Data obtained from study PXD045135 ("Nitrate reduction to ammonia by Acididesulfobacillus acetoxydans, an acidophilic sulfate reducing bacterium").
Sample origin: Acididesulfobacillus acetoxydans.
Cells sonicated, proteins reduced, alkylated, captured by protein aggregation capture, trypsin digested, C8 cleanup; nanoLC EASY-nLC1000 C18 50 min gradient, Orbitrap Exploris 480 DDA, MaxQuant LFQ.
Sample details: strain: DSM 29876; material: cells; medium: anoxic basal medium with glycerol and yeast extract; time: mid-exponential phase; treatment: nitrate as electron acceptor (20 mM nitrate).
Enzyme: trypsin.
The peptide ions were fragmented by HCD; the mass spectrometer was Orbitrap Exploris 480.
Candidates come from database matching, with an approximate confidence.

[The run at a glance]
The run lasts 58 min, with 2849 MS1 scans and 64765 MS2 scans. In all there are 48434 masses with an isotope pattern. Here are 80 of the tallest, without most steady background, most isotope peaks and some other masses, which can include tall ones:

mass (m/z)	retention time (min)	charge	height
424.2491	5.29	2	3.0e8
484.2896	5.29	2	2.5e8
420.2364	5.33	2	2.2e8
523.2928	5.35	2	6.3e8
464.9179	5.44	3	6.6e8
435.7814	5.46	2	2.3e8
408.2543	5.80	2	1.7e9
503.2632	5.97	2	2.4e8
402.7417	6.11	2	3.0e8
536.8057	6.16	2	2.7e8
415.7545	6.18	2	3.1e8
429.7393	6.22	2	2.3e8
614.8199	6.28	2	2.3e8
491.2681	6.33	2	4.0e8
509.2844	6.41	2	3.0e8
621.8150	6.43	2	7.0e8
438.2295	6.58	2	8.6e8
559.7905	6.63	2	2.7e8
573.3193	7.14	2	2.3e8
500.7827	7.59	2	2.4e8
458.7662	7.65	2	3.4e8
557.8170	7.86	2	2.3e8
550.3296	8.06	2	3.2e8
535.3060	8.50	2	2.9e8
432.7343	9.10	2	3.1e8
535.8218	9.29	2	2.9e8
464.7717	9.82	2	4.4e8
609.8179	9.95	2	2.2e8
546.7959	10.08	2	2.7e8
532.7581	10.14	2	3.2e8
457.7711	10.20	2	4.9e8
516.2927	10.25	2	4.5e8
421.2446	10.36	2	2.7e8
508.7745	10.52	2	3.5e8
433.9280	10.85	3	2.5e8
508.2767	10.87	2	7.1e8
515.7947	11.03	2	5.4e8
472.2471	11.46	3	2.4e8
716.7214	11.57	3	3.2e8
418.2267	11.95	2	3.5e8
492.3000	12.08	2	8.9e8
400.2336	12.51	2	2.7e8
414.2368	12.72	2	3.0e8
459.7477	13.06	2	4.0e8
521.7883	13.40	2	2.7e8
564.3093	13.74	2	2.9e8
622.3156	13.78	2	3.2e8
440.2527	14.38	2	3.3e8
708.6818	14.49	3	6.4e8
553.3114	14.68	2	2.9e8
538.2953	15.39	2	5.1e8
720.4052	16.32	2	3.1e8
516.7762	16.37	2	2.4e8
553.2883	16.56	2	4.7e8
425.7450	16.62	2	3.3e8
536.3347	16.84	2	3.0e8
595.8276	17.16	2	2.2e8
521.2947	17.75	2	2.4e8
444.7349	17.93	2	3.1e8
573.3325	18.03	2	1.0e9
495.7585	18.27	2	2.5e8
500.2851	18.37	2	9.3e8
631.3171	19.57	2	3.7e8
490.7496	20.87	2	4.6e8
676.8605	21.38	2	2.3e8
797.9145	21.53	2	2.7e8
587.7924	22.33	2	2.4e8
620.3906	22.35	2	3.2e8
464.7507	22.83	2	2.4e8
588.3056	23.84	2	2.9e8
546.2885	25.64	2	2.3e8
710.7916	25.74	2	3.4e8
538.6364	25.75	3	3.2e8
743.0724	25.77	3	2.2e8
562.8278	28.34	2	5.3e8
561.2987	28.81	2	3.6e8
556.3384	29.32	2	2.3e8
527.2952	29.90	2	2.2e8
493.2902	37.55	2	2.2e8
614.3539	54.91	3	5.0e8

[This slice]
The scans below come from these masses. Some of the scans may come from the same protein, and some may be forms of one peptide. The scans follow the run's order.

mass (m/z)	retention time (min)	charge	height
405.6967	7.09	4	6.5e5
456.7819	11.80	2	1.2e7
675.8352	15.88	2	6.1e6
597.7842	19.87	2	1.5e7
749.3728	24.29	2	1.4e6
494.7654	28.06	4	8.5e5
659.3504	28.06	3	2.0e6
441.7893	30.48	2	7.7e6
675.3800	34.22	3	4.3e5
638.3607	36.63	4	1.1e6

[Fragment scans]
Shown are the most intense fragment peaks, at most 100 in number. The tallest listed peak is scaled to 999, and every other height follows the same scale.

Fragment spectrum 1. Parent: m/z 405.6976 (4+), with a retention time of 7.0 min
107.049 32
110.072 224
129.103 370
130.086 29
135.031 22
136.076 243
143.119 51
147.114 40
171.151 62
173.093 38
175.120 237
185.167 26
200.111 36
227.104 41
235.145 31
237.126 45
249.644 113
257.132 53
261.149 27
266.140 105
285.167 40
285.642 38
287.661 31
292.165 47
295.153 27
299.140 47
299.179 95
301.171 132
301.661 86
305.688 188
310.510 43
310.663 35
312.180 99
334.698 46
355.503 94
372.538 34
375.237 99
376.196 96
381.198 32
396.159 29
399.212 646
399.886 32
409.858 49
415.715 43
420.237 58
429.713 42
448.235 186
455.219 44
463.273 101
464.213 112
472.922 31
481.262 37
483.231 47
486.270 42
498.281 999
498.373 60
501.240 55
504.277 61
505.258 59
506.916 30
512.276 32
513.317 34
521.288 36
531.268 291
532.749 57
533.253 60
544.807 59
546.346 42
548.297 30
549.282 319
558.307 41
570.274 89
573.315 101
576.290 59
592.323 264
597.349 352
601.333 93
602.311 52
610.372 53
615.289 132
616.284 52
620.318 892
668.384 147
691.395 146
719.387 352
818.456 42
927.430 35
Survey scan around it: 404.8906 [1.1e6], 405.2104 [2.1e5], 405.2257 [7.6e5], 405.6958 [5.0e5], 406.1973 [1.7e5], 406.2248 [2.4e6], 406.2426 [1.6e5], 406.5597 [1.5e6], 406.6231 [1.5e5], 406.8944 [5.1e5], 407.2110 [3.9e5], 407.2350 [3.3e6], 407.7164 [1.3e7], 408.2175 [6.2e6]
Possible sequences:
1. TKYYHEEVGHNSR, very likely, 90%
Peak annotations:
  110.07 imm. H
  136.08 imm. Y
  175.12 y1+
  257.13 y4++
  285.64 y5++
  355.50 y9+++
  376.20 y3+
  409.86 y10+++
  455.22 y8-H2O++
  506.92 y12+++
  532.75 y9++
  533.25 y9++ M+1
  570.27 y5+
  927.43 y8+
Likely co-fragmented peptide: RAGYTAVVSHR (3+, m/z 406.23): b3+ 285.17, y2+ 312.18, y3+ 399.21, b4+ 448.24, y4+ 498.28, b5+ 549.28, y5+ 597.35, b6+ 620.32, y6+ 668.38, b7+ 719.39, b8+ 818.46

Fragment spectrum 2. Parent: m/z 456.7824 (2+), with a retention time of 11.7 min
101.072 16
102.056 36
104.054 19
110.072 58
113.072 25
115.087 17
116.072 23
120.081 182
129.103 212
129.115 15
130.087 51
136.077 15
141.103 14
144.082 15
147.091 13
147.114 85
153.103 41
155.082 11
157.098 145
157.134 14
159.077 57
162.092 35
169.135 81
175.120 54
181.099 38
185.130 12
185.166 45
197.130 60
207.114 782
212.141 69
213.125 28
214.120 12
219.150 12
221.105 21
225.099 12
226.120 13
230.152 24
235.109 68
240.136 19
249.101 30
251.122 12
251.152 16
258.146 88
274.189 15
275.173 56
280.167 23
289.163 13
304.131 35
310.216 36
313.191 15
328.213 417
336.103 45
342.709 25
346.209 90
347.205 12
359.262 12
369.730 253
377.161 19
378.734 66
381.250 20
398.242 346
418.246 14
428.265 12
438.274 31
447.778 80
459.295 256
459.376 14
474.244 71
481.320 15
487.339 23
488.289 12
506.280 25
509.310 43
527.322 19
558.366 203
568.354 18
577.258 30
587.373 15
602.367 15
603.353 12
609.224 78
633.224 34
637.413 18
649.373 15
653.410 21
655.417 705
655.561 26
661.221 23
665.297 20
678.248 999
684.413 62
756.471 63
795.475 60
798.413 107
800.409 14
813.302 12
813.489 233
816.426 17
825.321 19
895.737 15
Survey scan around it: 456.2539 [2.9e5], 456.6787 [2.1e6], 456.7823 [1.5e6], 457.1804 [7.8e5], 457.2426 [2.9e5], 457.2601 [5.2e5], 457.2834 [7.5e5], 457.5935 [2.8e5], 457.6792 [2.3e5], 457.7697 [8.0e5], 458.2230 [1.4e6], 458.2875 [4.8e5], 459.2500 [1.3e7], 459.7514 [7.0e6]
Possible sequences:
1. VGTPVLAGAK, near certain, 99%
Peak annotations:
  129.10 a2+
  130.09 y1-NH3+
  147.11 y1+
  157.10 b2+
  157.13 internal LA-CO
  159.08 internal GT
  169.14 internal PV-CO
  185.13 internal LA
  197.13 internal PV
  230.15 y5++
  240.14 b3-H2O+
  258.15 b3+
  275.17 y3+
  310.22 internal PVL
  313.19 internal LAGA
  328.21 y7++
  346.21 y4+
  369.73 y8-H2O++
  378.73 y8++
  381.25 internal PVLA
  398.24 y9-H2O++
  438.27 internal PVLAG
  447.78 prec-H2O++
  459.30 y5+
  509.31 internal PVLAGA
  558.37 y6+
  655.42 y7+
  756.47 y8+
  795.48 y9-H2O+
  813.49 y9+

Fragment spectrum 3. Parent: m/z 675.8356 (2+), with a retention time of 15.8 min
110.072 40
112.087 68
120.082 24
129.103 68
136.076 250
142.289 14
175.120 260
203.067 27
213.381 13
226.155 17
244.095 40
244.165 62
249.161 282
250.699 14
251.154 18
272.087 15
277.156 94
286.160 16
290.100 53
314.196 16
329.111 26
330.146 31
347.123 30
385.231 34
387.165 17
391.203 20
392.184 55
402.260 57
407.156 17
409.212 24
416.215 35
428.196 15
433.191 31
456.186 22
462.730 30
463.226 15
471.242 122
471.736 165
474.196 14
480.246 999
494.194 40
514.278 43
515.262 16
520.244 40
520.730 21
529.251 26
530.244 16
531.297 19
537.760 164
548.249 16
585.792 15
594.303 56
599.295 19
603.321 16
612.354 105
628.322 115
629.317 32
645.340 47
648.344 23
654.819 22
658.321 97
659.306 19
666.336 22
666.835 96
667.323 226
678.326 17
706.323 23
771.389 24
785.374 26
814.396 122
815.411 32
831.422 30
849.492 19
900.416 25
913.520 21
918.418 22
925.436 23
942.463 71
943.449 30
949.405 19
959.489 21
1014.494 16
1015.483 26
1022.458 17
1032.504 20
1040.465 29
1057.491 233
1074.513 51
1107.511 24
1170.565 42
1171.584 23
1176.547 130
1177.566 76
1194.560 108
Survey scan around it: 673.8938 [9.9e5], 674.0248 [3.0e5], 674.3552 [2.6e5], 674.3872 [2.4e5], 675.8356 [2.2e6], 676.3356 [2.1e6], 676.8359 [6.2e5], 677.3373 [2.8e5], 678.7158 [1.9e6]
Possible sequences:
1. YLDQWNEARR, near certain, 99%
Peak annotations:
  112.09 imm. R-NH3
  136.08 imm. Y
  175.12 y1+
  244.10 internal DQ
  249.16 a2+
  277.16 b2+
  314.20 y2-NH3+
  385.23 y3-NH3+
  392.18 b3+
  402.26 y3+
  416.22 y6++
  471.24 y7-H2O++
  471.74 y7-NH3++
  480.25 y7++
  514.28 y4-NH3+
  520.24 b4+
  529.25 y8-NH3++
  531.30 y4+
  537.76 y8++
  585.79 y9-NH3++
  594.30 y9++
  628.32 y5-NH3+
  645.34 y5+
  666.84 prec-H2O++
  667.32 prec-NH3++
  678.33 a5+
  706.32 b5+
  814.40 y6-NH3+
  831.42 y6+
  942.46 y7-NH3+
  949.41 b7+
  959.49 y7+
  1057.49 y8-NH3+
  1074.51 y8+
  1170.57 y9-NH3+
  1176.55 b9+

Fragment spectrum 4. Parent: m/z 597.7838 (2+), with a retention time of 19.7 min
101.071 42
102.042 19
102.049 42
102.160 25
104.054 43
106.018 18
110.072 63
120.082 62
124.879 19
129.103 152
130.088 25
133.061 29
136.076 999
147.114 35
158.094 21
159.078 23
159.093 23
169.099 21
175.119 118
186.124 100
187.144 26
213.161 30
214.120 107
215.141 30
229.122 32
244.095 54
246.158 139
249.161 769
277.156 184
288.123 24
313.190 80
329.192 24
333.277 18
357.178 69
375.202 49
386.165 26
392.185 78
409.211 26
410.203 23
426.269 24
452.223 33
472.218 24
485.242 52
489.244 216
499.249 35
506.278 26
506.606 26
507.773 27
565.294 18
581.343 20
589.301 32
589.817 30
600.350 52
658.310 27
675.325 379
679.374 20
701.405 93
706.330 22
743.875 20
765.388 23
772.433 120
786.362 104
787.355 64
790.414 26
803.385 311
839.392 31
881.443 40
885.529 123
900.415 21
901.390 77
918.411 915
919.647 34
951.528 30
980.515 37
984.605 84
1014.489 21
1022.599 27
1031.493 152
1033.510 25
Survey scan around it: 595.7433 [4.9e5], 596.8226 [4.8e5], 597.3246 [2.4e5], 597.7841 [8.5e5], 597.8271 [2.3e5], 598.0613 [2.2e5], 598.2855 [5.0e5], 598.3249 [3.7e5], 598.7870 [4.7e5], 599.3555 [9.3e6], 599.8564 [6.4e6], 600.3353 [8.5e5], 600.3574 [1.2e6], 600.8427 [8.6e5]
Relative to scan 3, this peptide measures about 156.10 Da lighter. The peaks in common include scan 3's b2+, b3+, b5+ and y1+. Shifted by that mass: that scan's y3+ to 246.16 (y2+ here), y4+ to 375.20 (y3+ here), y5+ to 489.24 (y4+ here), y6+ to 675.33 (y5+ here), y7+ to 803.39 (y6+ here).
Possible sequences:
1. YLDQWNEAR, near certain, 99%
Peak annotations:
  101.07 imm. Q
  136.08 imm. Y
  158.09 y1-NH3+
  159.09 imm. W
  175.12 y1+
  229.12 internal LD
  244.10 internal DQ
  246.16 y2+
  249.16 a2+
  277.16 b2+
  357.18 internal LDQ
  375.20 y3+
  392.19 b3+
  472.22 y4-NH3+
  489.24 y4+
  675.33 y5+
  706.33 b5+
  786.36 y6-NH3+
  803.39 y6+
  901.39 y7-NH3+
  918.41 y7+
  1031.49 y8+

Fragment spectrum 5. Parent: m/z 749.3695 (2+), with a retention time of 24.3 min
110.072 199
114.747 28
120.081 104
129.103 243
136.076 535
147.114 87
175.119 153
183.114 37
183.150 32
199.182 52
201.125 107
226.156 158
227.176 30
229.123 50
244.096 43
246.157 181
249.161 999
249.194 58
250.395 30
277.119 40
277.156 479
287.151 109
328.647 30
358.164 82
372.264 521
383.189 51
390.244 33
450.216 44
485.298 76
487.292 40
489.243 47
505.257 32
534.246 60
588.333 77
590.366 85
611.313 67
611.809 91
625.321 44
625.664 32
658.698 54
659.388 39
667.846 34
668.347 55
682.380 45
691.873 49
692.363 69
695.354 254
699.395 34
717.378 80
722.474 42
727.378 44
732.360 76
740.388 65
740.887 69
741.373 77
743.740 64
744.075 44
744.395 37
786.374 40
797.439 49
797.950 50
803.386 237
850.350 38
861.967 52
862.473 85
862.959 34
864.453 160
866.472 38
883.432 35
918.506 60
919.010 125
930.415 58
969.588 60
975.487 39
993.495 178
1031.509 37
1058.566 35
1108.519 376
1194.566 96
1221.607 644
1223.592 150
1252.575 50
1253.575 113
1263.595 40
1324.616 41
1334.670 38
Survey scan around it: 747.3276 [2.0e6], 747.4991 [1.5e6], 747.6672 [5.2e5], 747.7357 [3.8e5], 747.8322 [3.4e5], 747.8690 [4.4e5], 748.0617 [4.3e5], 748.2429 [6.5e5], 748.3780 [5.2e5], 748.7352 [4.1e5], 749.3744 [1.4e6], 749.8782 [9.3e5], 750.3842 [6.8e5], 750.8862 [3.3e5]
Relative to scan 4, this peptide measures about 303.17 Da heavier. Recurring here: scan 4's y1+, y2+, y4+, y6+ and y8+. Moved by the same mass: that scan's b3+ to 695.35 (b5+ here).
Possible sequences:
1. FRYLDQWNEAR, near certain, 99%
Peak annotations:
  120.08 imm. F
  136.08 imm. Y
  175.12 y1+
  246.16 y2+
  287.15 b2-NH3+
  450.22 b3-NH3+
  489.24 y4+
  505.26 b7++
  695.35 b5+
  803.39 y6+
  1031.51 y8+
  1194.57 y9+
  1252.58 b9+
Likely co-fragmented peptide: YILDEFETDPKK (2+, m/z 749.38): y1+ 147.11, b2+ 277.16, y3+ 372.26, y4+ 487.29, y6+ 717.38, y7+ 864.45, y8+ 993.50, y9+ 1108.52, y10+ 1221.61

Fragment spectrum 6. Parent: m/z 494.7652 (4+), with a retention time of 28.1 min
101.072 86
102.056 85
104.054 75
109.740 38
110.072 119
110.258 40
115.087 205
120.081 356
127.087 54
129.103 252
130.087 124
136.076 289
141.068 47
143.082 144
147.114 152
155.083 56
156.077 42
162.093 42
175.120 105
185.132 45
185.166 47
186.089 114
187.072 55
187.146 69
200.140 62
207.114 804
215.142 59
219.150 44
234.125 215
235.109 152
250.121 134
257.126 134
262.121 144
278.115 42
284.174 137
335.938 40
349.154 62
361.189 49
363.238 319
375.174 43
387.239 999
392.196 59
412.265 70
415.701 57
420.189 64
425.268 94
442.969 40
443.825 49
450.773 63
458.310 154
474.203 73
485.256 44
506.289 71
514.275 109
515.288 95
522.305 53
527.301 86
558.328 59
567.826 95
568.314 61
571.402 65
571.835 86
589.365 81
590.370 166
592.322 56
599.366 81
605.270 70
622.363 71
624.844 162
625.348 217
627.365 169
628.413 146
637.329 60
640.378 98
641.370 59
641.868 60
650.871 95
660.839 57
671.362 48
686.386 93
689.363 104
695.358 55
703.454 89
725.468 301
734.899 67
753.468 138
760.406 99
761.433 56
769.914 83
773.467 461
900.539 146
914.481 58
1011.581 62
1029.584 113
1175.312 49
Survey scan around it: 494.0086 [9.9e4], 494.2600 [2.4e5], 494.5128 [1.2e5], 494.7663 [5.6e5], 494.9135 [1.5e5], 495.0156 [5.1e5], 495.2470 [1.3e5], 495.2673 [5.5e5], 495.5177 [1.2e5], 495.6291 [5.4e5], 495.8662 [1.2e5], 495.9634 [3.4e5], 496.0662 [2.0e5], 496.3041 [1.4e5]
Possible sequences:
1. AANYANAGTIEFLLDKHK, near certain, 99%
Peak annotations:
  102.06 imm. E
  110.07 imm. H
  115.09 a2+
  120.08 imm. F
  129.10 y1-H2O+
  130.09 y1-NH3+
  136.08 imm. Y
  143.08 b2+
  147.11 y1+
  257.13 b3+
  284.17 y2+
  349.15 internal ANY
  392.20 a4+
  412.27 y3+
  420.19 b4+
  450.77 y7++
  474.20 b5-NH3+
  506.29 y8-H2O++
  515.29 y8++
  527.30 y4+
  571.84 y9++
  605.27 b6+
  622.36 y10++
  640.38 y5+
  641.87 y11-H2O++
  650.87 y11++
  686.39 y12++
  734.90 y13-NH3++
  753.47 y6+
  769.91 y14-H2O++
  900.54 y7+
  1011.58 y8-H2O+
  1029.58 y8+
Likely co-fragmented peptide: KNTLTMAPGLGLLR (3+, m/z 495.63): y1+ 175.12, y4+ 458.31, b5+ 558.33, y7+ 725.47, b7+ 760.41, b9+ 914.48

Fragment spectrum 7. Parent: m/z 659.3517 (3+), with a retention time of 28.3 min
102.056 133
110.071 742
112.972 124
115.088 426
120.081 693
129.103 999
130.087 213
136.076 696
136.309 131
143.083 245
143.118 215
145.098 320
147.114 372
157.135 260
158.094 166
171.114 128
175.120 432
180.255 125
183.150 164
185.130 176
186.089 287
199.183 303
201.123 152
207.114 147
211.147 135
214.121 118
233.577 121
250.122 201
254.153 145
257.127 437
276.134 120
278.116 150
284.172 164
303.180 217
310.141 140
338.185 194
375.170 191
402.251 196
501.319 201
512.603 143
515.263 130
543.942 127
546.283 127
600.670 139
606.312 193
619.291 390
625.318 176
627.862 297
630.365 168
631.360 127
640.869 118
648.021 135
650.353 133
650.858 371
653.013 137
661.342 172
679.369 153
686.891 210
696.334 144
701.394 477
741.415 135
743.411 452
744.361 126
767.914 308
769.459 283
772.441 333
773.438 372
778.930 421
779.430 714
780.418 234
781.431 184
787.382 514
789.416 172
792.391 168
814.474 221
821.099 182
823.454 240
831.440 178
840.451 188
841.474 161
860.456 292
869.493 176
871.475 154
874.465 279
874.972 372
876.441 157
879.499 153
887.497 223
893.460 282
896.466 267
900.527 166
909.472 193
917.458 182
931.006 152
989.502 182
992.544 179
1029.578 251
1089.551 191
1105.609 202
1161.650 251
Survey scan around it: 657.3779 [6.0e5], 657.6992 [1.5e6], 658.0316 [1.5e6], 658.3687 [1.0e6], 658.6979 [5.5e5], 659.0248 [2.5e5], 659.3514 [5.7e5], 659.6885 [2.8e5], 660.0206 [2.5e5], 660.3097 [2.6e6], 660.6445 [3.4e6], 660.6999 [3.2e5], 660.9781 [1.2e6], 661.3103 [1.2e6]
Same neutral mass as scan 6, in a different charge state and at about the same time. Shared peaks include that scan's b2+, b3+, y1+, y2+, y7+, y8+ and y11++.
Possible sequences:
1. AANYANAGTIEFLLDKHK, near certain, 99%
Peak annotations:
  102.06 imm. E
  110.07 imm. H
  115.09 a2+
  120.08 imm. F
  129.10 y1-H2O+
  130.09 y1-NH3+
  136.08 imm. Y
  143.08 b2+
  147.11 y1+
  257.13 b3+
  284.17 y2+
  650.86 y11++
  743.41 y13++
  778.93 y14++
  779.43 y14++ M+1
  860.46 y15++
  900.53 y7+
  1029.58 y8+

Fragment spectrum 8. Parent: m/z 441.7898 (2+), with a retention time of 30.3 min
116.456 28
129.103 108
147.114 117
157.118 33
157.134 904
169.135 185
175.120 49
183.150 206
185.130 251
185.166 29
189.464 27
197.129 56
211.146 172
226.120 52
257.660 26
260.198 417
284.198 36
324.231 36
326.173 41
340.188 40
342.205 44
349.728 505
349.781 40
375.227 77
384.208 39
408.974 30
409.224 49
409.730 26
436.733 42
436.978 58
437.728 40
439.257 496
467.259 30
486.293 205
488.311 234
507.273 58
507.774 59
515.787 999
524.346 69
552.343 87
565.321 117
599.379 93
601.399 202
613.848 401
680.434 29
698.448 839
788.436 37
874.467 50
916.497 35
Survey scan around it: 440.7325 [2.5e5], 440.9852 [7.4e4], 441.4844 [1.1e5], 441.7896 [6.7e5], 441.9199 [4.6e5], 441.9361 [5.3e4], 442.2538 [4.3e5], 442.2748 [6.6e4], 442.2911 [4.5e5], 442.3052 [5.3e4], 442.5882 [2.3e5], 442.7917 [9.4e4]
Possible sequences:
1. AIPLLDLK, near certain, 99%
Peak annotations:
  129.10 y1-H2O+
  147.11 y1+
  157.13 a2+
  183.15 internal IP-CO
  185.13 b2+
  211.15 internal IP
  260.20 y2+
  324.23 internal IPL
  342.21 internal LLD
  349.73 y6++
  375.23 y3+
  439.26 internal PLLD
  488.31 y4+
  552.34 internal PLLDL
  601.40 y5+
  680.43 y6-H2O+
  698.45 y6+

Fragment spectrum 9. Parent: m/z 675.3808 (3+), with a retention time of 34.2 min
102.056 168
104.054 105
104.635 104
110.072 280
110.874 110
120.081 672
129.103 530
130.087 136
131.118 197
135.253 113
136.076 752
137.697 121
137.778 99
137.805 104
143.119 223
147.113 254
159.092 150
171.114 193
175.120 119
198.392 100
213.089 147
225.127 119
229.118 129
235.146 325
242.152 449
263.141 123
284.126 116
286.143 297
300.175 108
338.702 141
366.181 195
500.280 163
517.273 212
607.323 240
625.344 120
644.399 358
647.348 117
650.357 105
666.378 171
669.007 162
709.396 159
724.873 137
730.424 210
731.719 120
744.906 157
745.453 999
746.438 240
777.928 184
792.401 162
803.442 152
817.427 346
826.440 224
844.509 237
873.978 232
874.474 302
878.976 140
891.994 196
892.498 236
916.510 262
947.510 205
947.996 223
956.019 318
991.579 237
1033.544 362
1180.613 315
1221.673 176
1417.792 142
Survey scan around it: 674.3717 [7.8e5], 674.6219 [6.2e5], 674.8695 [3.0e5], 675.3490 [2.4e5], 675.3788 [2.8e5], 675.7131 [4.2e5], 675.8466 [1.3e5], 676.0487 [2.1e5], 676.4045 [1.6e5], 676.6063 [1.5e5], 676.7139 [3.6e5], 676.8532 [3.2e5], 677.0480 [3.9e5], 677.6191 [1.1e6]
Possible sequences:
1. IQVEHPVTEFVTGLDLVK, near certain, 99%
Peak annotations:
  102.06 imm. E
  110.07 imm. H
  120.08 imm. F
  129.10 y1-H2O+
  130.09 y1-NH3+
  143.12 internal GL-CO
  147.11 y1+
  171.11 internal GL
  225.13 b2-NH3+
  229.12 internal VE
  242.15 b2+
  286.14 internal GLD
  366.18 internal VEH
  517.27 b9++
  607.32 b5+
  644.40 y6+
  709.40 y13++
  745.45 y7+
  777.93 y14++
  803.44 b7+
  844.51 y8+
  891.99 y16++
  892.50 y16++ M+1
  947.51 y17-NH3++
  956.02 y17++
  991.58 y9+
  1033.54 b9+
  1180.61 b10+
  1221.67 y11+
  1417.79 y13+

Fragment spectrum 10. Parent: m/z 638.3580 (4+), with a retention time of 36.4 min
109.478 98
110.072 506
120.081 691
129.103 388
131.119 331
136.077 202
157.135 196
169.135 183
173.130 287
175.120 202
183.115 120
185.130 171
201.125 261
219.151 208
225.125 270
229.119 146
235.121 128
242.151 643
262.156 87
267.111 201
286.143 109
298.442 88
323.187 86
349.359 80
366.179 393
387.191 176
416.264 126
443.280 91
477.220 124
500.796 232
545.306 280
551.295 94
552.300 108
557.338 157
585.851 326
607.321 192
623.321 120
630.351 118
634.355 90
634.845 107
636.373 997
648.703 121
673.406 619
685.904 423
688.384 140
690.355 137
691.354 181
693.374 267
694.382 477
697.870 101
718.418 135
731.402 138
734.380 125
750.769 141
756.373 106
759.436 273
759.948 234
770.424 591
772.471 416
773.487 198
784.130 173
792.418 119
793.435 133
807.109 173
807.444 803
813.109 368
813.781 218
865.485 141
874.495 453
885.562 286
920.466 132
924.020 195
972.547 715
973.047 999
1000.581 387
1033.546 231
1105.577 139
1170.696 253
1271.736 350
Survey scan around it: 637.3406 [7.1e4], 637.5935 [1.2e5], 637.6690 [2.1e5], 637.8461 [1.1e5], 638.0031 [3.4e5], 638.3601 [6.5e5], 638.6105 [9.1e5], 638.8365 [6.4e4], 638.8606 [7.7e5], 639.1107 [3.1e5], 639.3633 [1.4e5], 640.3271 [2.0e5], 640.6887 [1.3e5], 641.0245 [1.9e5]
Relative to scan 9, the neutral mass is about 526.28 Da heavier. Recurring here: scan 9's b2+, b5+ and b9+. Shifted by that mass, divided by the ion's charge: scan 9's y1+ to 673.41 (y5+ here), y6+ to 1170.70 (y10+ here), y7+ to 1271.74 (y11+ here), y13++ to 972.55 (y17++ here).
Possible sequences:
1. IQVEHPVTEFVTGLDLVKEQIR, near certain, 99%
Peak annotations:
  110.07 imm. H
  120.08 imm. F
  173.13 internal VT-CO
  175.12 y1+
  183.12 internal VT-H2O
  201.13 internal VT
  225.13 b2-NH3+
  229.12 internal VE
  235.12 internal HP
  242.15 b2+
  267.11 internal EH
  286.14 internal GLD
  366.18 internal VEH
  387.19 internal TGLD
  416.26 y3+
  443.28 y7++
  500.80 y8++
  545.31 y4+
  557.34 y9++
  585.85 y10++
  607.32 b5+
  636.37 y11++
  648.70 y17+++
  673.41 y5+
  685.90 y12++
  694.38 y18+++
  759.44 y13++
  770.42 y20+++
  772.47 y6+
  813.11 y21+++
  865.49 y15-H2O++
  874.50 y15++
  885.56 y7+
  924.02 y16++
  972.55 y17++
  973.05 y17++ M+1
  1000.58 y8+
  1033.55 b9+
  1170.70 y10+
  1271.74 y11+

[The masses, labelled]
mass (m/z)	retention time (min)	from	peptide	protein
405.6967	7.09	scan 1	TKYYHEEVGHNSR	DegT/DnrJ/EryC1/StrS aminotransferase family (A0A8S0VVJ4)
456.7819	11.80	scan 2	VGTPVLAGAK	rplU
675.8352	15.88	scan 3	YLDQWNEARR	DegT/DnrJ/EryC1/StrS aminotransferase family (A0A8S0VVJ4)
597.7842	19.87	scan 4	YLDQWNEAR	DegT/DnrJ/EryC1/StrS aminotransferase family (A0A8S0VVJ4)
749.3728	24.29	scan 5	FRYLDQWNEAR	DegT/DnrJ/EryC1/StrS aminotransferase family (A0A8S0VVJ4)
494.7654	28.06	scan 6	AANYANAGTIEFLLDKHK	Biotin carboxylase (A0A8S0WZR5)
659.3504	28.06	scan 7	AANYANAGTIEFLLDKHK	Biotin carboxylase (A0A8S0WZR5)
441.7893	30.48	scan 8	AIPLLDLK	DegT/DnrJ/EryC1/StrS aminotransferase family (A0A8S0VVJ4)
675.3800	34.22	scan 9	IQVEHPVTEFVTGLDLVK	Biotin carboxylase (A0A8S0WZR5)
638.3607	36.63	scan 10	IQVEHPVTEFVTGLDLVKEQIR	Biotin carboxylase (A0A8S0WZR5)

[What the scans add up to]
- Scans 1, 3, 4, 5 and 8: 5 peptides of DegT/DnrJ/EryC1/StrS aminotransferase family (DEACI_0259, A0A8S0VVJ4). These scans cover residues 2-9, 218-230 and 243-254 of its 366 residues.
- Scans 6, 7, 9 and 10: 3 peptides of Biotin carboxylase (DEACI_2501, A0A8S0WZR5). These scans cover residues 265-282 and 293-314 of its 448 residues.